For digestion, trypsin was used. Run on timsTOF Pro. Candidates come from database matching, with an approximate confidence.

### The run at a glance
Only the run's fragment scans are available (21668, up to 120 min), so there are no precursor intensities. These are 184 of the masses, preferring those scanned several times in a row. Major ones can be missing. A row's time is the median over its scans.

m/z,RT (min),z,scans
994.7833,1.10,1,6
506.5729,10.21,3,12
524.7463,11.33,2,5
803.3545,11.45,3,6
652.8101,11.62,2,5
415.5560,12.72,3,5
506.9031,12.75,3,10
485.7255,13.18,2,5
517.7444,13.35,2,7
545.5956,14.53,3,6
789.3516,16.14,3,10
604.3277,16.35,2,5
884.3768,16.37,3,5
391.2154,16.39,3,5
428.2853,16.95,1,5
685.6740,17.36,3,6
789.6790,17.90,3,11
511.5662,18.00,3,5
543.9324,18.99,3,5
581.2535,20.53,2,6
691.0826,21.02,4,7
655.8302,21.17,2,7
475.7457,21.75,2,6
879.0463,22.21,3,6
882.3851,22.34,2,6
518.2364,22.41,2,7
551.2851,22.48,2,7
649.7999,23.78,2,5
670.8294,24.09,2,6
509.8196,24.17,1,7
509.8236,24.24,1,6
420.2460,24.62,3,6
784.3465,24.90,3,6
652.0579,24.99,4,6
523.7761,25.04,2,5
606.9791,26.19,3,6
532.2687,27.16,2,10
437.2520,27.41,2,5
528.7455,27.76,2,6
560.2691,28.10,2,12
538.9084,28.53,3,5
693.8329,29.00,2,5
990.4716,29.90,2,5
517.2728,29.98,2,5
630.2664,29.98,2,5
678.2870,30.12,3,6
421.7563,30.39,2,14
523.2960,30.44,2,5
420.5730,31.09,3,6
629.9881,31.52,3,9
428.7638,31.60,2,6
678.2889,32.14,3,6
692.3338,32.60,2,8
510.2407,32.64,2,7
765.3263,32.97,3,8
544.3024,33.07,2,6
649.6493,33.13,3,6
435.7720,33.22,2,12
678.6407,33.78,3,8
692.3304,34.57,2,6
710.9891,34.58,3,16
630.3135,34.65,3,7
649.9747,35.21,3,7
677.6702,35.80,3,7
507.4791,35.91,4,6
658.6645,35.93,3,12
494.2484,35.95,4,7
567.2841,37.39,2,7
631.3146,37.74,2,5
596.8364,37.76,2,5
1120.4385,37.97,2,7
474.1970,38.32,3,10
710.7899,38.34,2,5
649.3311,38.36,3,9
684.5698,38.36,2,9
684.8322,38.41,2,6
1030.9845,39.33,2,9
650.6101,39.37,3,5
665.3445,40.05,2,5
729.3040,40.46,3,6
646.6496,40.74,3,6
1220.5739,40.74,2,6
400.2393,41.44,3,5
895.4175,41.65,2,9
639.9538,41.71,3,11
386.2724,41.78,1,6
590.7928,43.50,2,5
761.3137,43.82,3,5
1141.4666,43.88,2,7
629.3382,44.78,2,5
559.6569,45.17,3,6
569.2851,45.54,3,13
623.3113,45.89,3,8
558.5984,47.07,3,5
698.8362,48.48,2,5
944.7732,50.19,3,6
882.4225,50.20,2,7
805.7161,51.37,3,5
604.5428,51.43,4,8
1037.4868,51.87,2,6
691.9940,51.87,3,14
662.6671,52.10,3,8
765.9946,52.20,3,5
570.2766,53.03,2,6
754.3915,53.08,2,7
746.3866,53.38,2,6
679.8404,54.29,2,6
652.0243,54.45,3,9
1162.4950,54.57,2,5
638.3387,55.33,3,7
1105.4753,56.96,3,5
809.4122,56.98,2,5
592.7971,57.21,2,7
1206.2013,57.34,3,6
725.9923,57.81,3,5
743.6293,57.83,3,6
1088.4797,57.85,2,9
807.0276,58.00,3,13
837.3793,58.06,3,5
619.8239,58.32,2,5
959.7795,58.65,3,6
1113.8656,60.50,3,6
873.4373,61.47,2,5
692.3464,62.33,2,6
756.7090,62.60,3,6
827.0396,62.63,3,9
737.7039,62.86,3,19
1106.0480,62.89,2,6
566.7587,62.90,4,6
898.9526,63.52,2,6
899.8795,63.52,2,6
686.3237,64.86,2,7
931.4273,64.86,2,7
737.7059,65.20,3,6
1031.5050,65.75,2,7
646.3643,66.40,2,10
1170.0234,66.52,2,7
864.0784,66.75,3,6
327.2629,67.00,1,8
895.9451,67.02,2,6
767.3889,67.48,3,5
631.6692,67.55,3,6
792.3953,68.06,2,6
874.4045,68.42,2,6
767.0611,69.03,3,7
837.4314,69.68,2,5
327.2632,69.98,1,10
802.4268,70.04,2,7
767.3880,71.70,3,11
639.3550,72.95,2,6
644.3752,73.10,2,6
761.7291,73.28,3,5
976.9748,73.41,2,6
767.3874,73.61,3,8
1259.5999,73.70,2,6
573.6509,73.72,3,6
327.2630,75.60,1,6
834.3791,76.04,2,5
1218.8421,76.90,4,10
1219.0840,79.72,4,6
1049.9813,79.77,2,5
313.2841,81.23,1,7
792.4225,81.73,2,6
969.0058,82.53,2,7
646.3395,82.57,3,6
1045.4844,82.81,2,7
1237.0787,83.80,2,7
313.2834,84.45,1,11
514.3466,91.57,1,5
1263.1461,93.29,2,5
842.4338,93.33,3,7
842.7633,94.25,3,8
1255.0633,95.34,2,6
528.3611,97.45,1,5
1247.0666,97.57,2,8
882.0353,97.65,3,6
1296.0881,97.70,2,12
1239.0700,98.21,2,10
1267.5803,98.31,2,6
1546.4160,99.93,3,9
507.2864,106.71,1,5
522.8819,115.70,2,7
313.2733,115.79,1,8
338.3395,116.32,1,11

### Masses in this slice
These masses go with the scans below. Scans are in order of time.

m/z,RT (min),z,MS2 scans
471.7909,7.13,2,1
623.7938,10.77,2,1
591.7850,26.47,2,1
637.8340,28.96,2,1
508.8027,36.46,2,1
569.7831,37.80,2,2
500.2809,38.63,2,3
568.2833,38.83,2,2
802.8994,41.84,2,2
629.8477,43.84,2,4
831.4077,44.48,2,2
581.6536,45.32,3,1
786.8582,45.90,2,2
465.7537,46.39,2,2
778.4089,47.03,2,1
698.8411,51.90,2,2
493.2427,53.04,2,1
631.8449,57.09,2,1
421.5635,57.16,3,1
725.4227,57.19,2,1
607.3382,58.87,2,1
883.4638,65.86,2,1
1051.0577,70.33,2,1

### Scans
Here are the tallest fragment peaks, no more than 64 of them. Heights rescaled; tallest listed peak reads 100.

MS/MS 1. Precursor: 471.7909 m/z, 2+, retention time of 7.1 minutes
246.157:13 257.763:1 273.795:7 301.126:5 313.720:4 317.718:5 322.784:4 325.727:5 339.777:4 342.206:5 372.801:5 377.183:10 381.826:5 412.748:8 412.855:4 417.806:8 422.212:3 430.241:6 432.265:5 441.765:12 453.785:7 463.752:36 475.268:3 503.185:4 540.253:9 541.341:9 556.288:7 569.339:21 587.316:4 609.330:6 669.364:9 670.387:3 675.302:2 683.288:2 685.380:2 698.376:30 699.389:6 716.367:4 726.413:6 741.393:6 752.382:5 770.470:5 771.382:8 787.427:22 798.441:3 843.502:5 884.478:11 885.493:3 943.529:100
Ranked matches: none found

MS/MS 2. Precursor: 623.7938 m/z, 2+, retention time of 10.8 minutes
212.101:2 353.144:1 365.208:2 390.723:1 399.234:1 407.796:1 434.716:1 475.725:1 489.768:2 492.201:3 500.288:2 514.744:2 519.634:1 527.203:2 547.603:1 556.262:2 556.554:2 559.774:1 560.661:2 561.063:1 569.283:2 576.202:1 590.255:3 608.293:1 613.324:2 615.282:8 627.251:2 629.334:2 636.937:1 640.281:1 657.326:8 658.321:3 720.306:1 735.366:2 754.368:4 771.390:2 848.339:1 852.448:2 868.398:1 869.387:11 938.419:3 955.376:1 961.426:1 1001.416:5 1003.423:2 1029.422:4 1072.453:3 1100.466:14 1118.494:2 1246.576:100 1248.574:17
Ranked matches: {"ERIEEPDC(cam)AK": "very high"}
Fragment annotation:
- b3, 399.234
- y5, 590.255
- precursor-NH3^2, 615.282
- b5-NH3, 640.281
- b5, 657.326
- b6, 754.368
- y7, 848.339
- b7, 869.387
- y8, 961.426
- b8, 1029.422
- b9, 1100.466

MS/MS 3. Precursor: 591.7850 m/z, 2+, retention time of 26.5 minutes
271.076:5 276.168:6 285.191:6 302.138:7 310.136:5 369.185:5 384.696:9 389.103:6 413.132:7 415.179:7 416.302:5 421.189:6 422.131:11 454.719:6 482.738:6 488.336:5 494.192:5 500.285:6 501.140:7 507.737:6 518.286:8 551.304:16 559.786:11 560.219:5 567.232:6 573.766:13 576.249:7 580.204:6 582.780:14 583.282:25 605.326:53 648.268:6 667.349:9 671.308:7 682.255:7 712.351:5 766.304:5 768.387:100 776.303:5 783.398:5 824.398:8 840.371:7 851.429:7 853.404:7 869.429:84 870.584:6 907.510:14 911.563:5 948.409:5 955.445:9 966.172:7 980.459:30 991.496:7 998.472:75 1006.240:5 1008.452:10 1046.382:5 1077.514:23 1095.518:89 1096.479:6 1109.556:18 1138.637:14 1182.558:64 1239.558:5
Ranked matches: {"SPETYSELTR": "very high"}
Fragment annotation:
- y2, 276.168
- y6^2, 384.696
- b4, 415.179
- y4-H2O, 500.285
- y4, 518.286
- precursor-H2O^2, 582.780
- precursor-NH3^2, 583.282
- y5, 605.326
- y6, 768.387
- b7-H2O, 776.303
- y7-H2O, 851.429
- y7, 869.429
- y8-H2O, 980.459
- y8, 998.472
- b9, 1008.452
- y9-H2O, 1077.514
- y9, 1095.518
- precursor, 1182.558

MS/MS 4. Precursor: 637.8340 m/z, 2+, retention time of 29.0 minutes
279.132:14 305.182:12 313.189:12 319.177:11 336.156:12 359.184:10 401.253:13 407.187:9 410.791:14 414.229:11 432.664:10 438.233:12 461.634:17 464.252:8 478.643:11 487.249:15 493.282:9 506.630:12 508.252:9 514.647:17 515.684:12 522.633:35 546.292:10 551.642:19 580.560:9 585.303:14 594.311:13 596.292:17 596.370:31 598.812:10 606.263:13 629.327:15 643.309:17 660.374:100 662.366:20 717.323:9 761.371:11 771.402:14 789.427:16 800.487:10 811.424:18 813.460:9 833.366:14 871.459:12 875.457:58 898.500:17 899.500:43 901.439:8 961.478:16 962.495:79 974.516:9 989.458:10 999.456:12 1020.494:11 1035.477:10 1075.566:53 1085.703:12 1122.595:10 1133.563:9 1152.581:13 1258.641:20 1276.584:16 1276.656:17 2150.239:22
Ranked matches: {"AQISSQPVGM(ox)LK": "very high"}
Fragment annotation:
- b3, 313.189
- y8^2, 438.233
- y4, 464.252
- b5, 487.249
- y5-NH3, 546.292
- y6-CH4SO, 596.370
- precursor-NH3^2, 629.327
- y6, 660.374
- y7-NH3, 771.402
- b8, 811.424
- y8, 875.457
- y9-CH4SO, 898.500
- y9, 962.495
- y10, 1075.566

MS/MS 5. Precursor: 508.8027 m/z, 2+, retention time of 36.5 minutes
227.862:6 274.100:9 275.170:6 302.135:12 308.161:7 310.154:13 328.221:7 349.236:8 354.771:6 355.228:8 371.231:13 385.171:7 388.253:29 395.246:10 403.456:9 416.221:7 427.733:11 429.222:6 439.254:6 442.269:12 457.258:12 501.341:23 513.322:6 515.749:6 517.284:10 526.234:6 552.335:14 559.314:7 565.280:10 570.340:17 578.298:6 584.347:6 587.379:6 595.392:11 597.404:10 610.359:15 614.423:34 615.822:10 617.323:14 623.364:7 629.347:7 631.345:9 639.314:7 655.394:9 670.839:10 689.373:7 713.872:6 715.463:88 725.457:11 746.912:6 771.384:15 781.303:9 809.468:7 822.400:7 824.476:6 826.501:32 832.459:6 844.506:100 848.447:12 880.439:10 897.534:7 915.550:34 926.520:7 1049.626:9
Ranked matches: {"TAETLLLQK": "very high"}
Fragment annotation:
- y2, 275.170
- b3, 302.135
- int. TLL, 328.221
- y6-H2O^2, 349.236
- y3-NH3, 371.231
- b4-H2O, 385.171
- y3, 388.253
- y4, 501.341
- y5-NH3, 597.404
- y5, 614.423
- b6, 629.347
- y6, 715.463
- y7-H2O, 826.501
- y7, 844.506
- y8-H2O, 897.534
- y8, 915.550

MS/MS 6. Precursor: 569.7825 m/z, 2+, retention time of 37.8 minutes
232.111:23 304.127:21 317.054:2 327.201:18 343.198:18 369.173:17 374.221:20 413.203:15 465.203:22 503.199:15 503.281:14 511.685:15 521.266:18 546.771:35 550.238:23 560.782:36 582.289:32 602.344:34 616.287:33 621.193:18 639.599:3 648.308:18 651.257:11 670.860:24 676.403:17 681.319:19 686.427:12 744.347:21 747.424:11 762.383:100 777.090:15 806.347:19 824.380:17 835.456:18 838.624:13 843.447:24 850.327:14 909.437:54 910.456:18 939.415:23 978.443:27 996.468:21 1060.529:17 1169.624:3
Ranked matches: {"AASFC(cam)VNEIK": "high"}
Fragment annotation:
- y4, 503.281
- y5, 602.344
- y6, 762.383
- y7, 909.437
- y8-H2O, 978.443
- y8, 996.468

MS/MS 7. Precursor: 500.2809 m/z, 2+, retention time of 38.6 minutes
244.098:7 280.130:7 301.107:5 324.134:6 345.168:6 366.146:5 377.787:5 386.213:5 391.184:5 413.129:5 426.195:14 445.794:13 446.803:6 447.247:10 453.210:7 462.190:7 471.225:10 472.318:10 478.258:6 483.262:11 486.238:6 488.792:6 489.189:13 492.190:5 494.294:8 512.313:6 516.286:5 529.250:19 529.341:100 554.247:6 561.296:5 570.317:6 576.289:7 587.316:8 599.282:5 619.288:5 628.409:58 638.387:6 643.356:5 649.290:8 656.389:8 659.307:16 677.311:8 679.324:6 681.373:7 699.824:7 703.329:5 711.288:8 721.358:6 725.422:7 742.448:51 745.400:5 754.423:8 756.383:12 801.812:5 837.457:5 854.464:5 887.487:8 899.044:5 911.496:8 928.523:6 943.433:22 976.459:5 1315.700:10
Ranked matches: {"AGENVGALLR": "very high"}
Fragment annotation:
- b5-H2O, 453.210
- b5, 471.225
- y4, 472.318
- y5-NH3, 512.313
- y5, 529.341
- b7, 599.282
- y6, 628.409
- y7-NH3, 725.422
- y7, 742.448
- y8-NH3, 854.464
- y9-NH3, 911.496
- y9, 928.523

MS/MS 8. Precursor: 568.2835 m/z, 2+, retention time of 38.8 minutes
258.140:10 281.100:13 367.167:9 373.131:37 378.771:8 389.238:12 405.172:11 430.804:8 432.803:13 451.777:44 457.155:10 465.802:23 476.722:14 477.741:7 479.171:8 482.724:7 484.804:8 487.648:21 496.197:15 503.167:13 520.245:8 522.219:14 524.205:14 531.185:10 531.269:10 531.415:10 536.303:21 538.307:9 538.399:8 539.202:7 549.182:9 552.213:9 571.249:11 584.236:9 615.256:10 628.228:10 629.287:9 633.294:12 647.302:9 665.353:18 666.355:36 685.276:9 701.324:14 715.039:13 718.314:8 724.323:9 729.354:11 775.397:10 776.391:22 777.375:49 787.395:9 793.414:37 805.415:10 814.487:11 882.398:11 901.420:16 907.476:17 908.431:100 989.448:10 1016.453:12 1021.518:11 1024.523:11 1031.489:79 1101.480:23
Ranked matches: {"NLDQEFIEK": "very high"}
Fragment annotation:
- y2-H2O, 258.140
- int. DQE, 373.131
- y3, 389.238
- int. QEF, 405.172
- y4, 536.303
- y5, 665.353
- y6-H2O, 775.397
- y6-NH3, 776.391
- y6, 793.414
- y7, 908.431
- b8, 989.448
- y8, 1021.518

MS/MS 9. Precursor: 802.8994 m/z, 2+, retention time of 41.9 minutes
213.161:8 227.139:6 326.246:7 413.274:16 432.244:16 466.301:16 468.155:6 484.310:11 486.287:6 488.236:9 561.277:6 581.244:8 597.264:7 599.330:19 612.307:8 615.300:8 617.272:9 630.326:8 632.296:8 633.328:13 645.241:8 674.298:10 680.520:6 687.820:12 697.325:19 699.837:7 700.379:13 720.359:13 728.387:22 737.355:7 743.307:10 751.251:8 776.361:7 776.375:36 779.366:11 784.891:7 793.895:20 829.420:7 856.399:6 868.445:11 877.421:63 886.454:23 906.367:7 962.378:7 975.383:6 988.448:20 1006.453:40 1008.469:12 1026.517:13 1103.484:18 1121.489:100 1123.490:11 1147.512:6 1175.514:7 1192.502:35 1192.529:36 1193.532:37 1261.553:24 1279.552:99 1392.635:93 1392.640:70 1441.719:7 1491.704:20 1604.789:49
Ranked matches: {"IVISADETGSAEDVAK": "very high"}
Fragment annotation:
- b2, 213.161
- b3, 326.246
- b4, 413.274
- y4, 432.244
- b5-H2O, 466.301
- b5, 484.310
- y5, 561.277
- b6, 599.330
- y6-NH3, 615.300
- y14-H2O^2, 687.820
- a7, 700.379
- b7, 728.387
- y15-H2O^2, 737.355
- y8, 776.375
- precursor-H2O^2, 793.895
- b8, 829.420
- b9-H2O, 868.445
- y9, 877.421
- b9, 886.454
- y10-H2O, 988.448
- y10, 1006.453
- b11-H2O, 1026.517
- y11-H2O, 1103.484
- y11, 1121.489
- y12-NH3, 1175.514
- y12, 1192.529
- y12+i, 1193.532
- y13-H2O, 1261.553
- y13, 1279.552
- y14, 1392.640
- y15, 1491.704
- precursor, 1604.789

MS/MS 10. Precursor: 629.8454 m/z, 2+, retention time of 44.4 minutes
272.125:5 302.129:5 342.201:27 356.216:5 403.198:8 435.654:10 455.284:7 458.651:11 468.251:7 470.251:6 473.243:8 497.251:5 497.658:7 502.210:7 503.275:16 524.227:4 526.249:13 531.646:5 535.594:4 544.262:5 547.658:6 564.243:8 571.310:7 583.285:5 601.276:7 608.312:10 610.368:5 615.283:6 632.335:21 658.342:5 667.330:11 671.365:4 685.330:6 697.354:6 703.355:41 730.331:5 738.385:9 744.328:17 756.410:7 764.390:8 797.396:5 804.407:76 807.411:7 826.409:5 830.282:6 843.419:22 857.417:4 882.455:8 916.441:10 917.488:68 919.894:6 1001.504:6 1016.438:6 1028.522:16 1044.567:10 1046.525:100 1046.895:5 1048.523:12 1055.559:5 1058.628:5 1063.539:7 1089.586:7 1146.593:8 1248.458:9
Ranked matches: {"VIEITAEAEVGK": "very high"}
Fragment annotation:
- int. AEA, 272.125
- b3, 342.201
- int. IEI, 356.216
- b4, 455.284
- y5, 503.275
- y11-H2O^2, 571.310
- y7, 703.355
- b7, 756.410
- y8, 804.407
- y9, 917.488
- y10-H2O, 1028.522
- y10, 1046.525
- b10, 1055.559

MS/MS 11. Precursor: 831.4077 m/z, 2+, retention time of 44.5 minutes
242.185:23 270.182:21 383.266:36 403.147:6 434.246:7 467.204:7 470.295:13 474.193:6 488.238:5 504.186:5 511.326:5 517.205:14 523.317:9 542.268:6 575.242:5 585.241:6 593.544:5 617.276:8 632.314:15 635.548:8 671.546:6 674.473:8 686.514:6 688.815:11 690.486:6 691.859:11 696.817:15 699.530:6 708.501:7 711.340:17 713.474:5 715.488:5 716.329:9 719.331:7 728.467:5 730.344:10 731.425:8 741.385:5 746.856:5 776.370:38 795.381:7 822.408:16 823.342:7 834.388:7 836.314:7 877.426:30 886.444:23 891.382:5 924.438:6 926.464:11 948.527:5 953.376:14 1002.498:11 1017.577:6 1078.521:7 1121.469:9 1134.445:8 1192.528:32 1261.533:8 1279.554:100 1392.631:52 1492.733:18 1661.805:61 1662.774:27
Ranked matches: {"(cam)-IVISADETGSAEDVAK": "low"}
Fragment annotation:
- a2, 242.185
- b2, 270.182
- b3, 383.266
- b4, 470.295
- b5-H2O, 523.317
- y6, 632.314
- y14^2, 696.817
- y8, 776.370
- precursor-H2O^2, 822.408
- y9, 877.426
- b8, 886.444
- y11, 1121.469
- y12, 1192.528
- y13-H2O, 1261.533
- y13, 1279.554
- y14, 1392.631
- precursor, 1661.805

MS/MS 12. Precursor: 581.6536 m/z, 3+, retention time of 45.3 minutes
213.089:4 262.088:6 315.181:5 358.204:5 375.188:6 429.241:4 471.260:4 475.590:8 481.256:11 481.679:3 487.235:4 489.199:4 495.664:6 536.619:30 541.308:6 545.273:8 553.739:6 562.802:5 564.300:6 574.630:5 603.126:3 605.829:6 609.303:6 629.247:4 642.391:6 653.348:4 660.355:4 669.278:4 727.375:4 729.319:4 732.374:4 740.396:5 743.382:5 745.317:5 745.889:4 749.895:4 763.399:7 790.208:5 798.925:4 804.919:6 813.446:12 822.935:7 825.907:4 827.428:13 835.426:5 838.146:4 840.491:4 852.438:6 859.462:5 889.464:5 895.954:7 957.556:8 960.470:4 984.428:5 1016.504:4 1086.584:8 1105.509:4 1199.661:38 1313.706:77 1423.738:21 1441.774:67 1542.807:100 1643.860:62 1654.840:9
Ranked matches: {"VTTQNLEIVRVDAER": "high"}
Fragment annotation:
- y6-H2O, 727.375
- y13-NH3^2, 763.399
- y14-H2O^2, 813.446
- y7-NH3, 827.428
- y8, 957.556
- y9, 1086.584
- y10, 1199.661
- y11, 1313.706
- y12-H2O, 1423.738
- y12, 1441.774
- y13, 1542.807
- y14, 1643.860

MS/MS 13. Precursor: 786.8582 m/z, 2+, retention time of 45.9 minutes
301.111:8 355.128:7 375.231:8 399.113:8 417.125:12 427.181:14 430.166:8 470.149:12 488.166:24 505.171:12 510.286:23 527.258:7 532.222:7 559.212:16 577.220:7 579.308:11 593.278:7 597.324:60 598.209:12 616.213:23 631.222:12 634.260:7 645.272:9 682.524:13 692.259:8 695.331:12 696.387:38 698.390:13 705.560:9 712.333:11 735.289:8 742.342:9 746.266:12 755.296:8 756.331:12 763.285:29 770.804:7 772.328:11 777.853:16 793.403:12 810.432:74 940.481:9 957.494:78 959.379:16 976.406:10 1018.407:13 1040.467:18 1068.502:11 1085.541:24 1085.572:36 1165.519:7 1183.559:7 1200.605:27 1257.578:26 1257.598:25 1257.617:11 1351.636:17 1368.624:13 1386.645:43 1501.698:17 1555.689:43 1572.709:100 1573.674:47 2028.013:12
Ranked matches: {"ADEGDQFNVSYTVK": "very high"}
Fragment annotation:
- int. GDQ, 301.111
- b4-H2O, 355.128
- int. DEGD, 417.125
- b5-H2O, 470.149
- b5, 488.166
- y4, 510.286
- y5-H2O, 579.308
- y5, 597.324
- b6-H2O, 598.209
- b6, 616.213
- y6, 696.387
- a7, 735.289
- y13-H2O^2, 742.342
- b7-NH3, 746.266
- b7, 763.285
- precursor-H2O^2, 777.853
- y7-NH3, 793.403
- y7, 810.432
- y8-NH3, 940.481
- y8, 957.494
- b9-NH3, 959.379
- b9, 976.406
- y9, 1085.572
- y10-NH3, 1183.559
- y10, 1200.605
- y11, 1257.617
- y12-H2O, 1368.624
- y12, 1386.645
- y13, 1501.698
- precursor, 1572.709

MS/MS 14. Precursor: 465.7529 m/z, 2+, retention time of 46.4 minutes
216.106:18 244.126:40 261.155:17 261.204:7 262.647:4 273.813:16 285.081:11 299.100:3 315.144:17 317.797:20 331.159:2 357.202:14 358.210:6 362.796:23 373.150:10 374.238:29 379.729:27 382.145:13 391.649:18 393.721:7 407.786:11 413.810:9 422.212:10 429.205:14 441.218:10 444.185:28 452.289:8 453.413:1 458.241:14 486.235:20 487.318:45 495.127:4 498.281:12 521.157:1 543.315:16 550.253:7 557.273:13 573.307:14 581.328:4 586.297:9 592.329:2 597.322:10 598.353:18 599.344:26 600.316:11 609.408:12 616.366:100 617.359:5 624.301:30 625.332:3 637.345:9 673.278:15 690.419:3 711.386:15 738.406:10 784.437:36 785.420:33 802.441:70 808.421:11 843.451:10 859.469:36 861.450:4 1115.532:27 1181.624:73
Ranked matches: {"AGWELLNK": "very high"}
Fragment annotation:
- y2-NH3, 244.126
- y2, 261.155
- b3, 315.144
- int. GWE, 373.150
- y3, 374.238
- b4, 444.185
- int. GWEL, 486.235
- y4, 487.318
- b5, 557.273
- y5-H2O, 598.353
- y5-NH3, 599.344
- y5, 616.366
- y6-H2O, 784.437
- y6-NH3, 785.420
- y6, 802.441
- y7, 859.469

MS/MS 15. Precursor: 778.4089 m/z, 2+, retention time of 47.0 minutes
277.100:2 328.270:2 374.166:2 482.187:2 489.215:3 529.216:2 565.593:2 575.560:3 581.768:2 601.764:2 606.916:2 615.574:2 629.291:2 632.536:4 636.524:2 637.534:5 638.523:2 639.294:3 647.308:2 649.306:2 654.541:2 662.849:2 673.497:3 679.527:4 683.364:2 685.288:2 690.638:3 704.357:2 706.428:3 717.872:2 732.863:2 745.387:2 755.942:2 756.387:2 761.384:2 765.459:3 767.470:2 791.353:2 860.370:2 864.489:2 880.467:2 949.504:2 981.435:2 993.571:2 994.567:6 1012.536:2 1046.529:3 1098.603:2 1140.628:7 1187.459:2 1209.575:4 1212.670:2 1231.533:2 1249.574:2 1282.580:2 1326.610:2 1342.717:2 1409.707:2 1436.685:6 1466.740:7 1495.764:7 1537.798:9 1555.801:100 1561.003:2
Ranked matches: {"TNEAFIDRVYTVK": "high"}
Fragment annotation:
- b11-NH3^2, 647.308
- y6, 765.459
- b7, 791.353
- y8, 993.571
- b9, 1046.529
- y9, 1140.628
- b10, 1209.575
- b12, 1409.707
- precursor, 1555.801

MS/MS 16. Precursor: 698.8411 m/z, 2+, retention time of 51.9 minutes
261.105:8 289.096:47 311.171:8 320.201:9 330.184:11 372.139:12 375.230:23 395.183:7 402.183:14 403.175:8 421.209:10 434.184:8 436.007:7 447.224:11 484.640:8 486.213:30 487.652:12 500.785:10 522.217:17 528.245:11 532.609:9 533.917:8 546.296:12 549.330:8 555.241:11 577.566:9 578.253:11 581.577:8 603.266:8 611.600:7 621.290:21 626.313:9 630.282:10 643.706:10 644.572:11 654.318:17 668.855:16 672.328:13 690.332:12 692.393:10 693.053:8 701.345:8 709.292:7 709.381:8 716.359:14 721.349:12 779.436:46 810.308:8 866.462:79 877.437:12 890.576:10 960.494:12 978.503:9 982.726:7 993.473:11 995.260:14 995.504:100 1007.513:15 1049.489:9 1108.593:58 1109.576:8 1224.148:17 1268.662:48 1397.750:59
Ranked matches: {"AGC(cam)LESSFVAEVK": "very high"}
Fragment annotation:
- a3, 261.105
- b3, 289.096
- y3, 375.230
- b4, 402.183
- int. SSFV, 421.209
- int. FVAE, 447.224
- y12-H2O^2, 654.318
- precursor-NH3^2, 690.332
- y6, 692.393
- y7, 779.436
- y8, 866.462
- y9, 995.504
- y10, 1108.593

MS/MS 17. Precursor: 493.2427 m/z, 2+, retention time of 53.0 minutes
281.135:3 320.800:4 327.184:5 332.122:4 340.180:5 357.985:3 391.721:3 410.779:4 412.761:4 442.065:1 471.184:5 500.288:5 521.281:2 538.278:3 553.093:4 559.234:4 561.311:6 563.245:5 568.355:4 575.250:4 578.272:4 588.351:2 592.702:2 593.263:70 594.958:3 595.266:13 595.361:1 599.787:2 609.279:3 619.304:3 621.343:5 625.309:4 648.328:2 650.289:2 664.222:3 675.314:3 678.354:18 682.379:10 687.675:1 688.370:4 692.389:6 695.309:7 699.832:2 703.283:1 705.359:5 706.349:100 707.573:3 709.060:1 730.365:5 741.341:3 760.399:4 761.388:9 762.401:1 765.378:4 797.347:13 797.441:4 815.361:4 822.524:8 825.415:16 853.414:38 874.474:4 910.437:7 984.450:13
Ranked matches: {"SRFSDIFGG": "very high"}
Fragment annotation:
- b5-H2O, 575.250
- b5, 593.263
- y6, 595.266
- a6, 678.354
- b6, 706.349
- a7, 825.415
- b7, 853.414
- b8, 910.437

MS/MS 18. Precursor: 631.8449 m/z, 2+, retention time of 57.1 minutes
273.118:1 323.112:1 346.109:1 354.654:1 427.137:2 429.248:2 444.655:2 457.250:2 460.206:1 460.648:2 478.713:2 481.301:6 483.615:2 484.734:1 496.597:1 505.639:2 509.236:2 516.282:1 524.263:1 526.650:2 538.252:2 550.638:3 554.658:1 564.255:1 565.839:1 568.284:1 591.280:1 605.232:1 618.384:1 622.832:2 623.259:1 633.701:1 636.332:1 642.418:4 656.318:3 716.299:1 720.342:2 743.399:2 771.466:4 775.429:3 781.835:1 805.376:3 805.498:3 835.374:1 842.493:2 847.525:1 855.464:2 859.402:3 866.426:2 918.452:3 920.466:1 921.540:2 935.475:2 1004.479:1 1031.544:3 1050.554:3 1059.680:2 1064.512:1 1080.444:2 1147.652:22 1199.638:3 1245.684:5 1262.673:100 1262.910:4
Ranked matches: {"DADRYLALIGR": "very high"}
Fragment annotation:
- y8^2, 481.301
- b9^2, 516.282
- precursor-H2O^2, 622.832
- y6, 642.418
- b7, 805.376
- y7, 805.498
- b8, 918.452
- b9, 1031.544
- y10, 1147.652
- precursor, 1262.673

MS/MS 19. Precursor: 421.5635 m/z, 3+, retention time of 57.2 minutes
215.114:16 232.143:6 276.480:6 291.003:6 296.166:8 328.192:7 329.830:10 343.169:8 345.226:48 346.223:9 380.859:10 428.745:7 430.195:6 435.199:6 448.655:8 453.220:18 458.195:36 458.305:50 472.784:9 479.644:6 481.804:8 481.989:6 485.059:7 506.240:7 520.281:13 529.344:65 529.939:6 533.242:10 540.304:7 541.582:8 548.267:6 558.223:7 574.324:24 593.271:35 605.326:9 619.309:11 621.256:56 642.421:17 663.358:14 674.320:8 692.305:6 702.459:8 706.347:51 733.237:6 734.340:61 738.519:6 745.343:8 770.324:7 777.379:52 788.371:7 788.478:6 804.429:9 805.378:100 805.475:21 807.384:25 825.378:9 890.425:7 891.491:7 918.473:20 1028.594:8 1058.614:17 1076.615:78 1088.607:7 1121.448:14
The same neutral mass as scan 18, at another charge and at about the same time. The peaks in common include scan 18's b7, b8 and y6.
Ranked matches: {"DADRYLALIGR": "very high"}
Fragment annotation:
- y2-NH3, 215.114
- y2, 232.143
- y3-NH3, 328.192
- int. ADR, 343.169
- y3, 345.226
- b4, 458.195
- y4, 458.305
- y8-NH3^2, 472.784
- y5, 529.344
- y10^2, 574.324
- b5, 621.256
- y6, 642.421
- a6, 706.347
- b6, 734.340
- a7, 777.379
- b7-NH3, 788.371
- y7-NH3, 788.478
- b7, 805.378
- y7, 805.475
- b8, 918.473
- y9-H2O, 1058.614
- y9, 1076.615

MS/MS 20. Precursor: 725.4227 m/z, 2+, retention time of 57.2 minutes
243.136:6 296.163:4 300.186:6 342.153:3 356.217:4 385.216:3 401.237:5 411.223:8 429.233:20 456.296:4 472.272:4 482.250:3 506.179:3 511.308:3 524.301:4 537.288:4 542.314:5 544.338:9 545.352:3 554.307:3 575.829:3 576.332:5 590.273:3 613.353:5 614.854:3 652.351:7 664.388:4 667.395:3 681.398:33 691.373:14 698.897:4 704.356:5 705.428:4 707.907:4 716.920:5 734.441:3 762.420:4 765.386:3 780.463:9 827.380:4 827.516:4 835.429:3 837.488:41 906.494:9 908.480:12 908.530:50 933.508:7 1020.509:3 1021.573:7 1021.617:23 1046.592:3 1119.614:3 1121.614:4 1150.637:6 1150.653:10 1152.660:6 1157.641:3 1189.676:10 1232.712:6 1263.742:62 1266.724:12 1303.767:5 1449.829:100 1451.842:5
Ranked matches: {"SVLEIAGVHNVLAK": "very high"}
Fragment annotation:
- b3, 300.186
- int. LEI, 356.217
- a4, 401.237
- b4-H2O, 411.223
- b4, 429.233
- y10^2, 511.308
- b5-H2O, 524.301
- b5, 542.314
- y5, 544.338
- y11^2, 575.829
- b6, 613.353
- b7-H2O, 652.351
- y6-NH3, 664.388
- y6, 681.398
- precursor-NH3^2, 716.920
- y7, 780.463
- y8, 837.488
- b9, 906.494
- y9, 908.530
- y10, 1021.617
- b11, 1119.614
- y11, 1150.653
- b12, 1232.712
- y12, 1263.742
- precursor, 1449.829

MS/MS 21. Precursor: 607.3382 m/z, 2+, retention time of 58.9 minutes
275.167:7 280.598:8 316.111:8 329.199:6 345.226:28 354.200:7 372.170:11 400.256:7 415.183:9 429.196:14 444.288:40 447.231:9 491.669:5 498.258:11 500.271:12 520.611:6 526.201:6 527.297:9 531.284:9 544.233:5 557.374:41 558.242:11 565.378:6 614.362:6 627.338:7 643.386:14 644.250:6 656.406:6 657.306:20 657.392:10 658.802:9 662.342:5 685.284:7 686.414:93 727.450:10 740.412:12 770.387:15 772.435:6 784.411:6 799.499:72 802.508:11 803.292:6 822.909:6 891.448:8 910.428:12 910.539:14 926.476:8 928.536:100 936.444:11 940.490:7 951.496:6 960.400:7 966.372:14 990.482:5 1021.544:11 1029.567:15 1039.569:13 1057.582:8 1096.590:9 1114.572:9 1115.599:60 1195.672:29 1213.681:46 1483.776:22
Ranked matches: {"VGEEIEIVGIR": "very high"}
Fragment annotation:
- int. GEE, 316.111
- y3, 345.226
- y7^2, 400.256
- b4, 415.183
- int. GEEI, 429.196
- y4, 444.288
- y5, 557.374
- b6, 657.306
- y6, 686.414
- b7, 770.387
- y7, 799.499
- y8-H2O, 910.539
- b9, 926.476
- y8, 928.536
- b10-H2O, 1021.544
- b10, 1039.569
- y9, 1057.582
- y10-H2O, 1096.590

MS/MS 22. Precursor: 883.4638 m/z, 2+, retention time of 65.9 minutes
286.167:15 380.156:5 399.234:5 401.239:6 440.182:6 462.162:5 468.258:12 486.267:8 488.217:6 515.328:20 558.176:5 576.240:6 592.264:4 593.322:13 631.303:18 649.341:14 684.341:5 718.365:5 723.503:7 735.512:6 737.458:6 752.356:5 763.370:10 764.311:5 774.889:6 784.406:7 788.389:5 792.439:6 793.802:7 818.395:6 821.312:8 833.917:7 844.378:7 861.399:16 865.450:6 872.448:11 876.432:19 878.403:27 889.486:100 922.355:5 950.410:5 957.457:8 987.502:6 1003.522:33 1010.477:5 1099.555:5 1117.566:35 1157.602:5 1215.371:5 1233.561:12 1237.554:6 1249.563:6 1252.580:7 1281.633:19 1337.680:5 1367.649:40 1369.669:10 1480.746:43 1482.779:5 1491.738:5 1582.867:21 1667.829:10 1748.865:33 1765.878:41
Ranked matches: {"VWLSYNNPNYLVQR": "high"}
Fragment annotation:
- b3, 399.234
- b4-H2O, 468.258
- b4, 486.267
- y4, 515.328
- b5, 649.341
- y11^2, 684.341
- b6, 763.370
- y6, 792.439
- y13^2, 833.917
- y7-NH3, 872.448
- y7, 889.486
- b8-NH3, 957.457
- y8, 1003.522
- y9, 1117.566
- b10-H2O, 1233.561
- y11, 1367.649
- y12, 1480.746

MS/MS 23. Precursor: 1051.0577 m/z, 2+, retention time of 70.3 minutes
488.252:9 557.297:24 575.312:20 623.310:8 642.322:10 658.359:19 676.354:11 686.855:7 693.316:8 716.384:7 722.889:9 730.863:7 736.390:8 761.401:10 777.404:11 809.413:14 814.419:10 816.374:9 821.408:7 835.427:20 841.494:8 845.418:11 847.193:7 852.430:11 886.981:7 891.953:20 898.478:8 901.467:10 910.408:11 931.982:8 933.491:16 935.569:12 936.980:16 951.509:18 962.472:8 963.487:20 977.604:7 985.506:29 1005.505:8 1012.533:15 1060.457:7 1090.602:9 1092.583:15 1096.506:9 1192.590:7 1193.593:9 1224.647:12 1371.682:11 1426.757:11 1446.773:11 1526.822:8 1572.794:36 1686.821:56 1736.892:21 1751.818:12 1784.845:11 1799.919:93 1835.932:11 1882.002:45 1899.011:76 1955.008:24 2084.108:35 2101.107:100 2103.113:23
Ranked matches: {"VQFTVTTGQKGPQAENIVAL": "very high"}
Fragment annotation:
- b5-H2O, 557.297
- b5, 575.312
- b6-H2O, 658.359
- b6, 676.354
- b13^2, 686.855
- b7, 777.404
- b16-NH3^2, 835.427
- b17-NH3^2, 891.953
- b9, 962.472
- b19^2, 985.506
- b10, 1090.602
- b14-NH3, 1426.757
- y15, 1526.822
- b15, 1572.794
- b16, 1686.821
- b17, 1799.919
- b18-NH3, 1882.002
- b18, 1899.011
- precursor, 2101.107

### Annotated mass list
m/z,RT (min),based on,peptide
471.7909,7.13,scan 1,not assigned
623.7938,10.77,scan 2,ERIEEPDC(cam)AK
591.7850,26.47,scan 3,SPETYSELTR
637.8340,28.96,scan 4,AQISSQPVGM(ox)LK
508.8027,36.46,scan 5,TAETLLLQK
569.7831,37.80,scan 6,AASFC(cam)VNEIK
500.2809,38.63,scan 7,AGENVGALLR
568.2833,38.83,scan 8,NLDQEFIEK
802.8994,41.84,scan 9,IVISADETGSAEDVAK
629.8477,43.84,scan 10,VIEITAEAEVGK
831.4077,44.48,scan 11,(cam)-IVISADETGSAEDVAK (only a guess)
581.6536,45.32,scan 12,VTTQNLEIVRVDAER
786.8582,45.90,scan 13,ADEGDQFNVSYTVK
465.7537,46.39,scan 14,AGWELLNK
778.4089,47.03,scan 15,TNEAFIDRVYTVK
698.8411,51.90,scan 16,AGC(cam)LESSFVAEVK
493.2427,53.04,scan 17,SRFSDIFGG
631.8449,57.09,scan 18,DADRYLALIGR
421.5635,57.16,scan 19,DADRYLALIGR
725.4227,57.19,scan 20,SVLEIAGVHNVLAK
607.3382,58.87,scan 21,VGEEIEIVGIR
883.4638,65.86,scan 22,VWLSYNNPNYLVQR
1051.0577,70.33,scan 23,VQFTVTTGQKGPQAENIVAL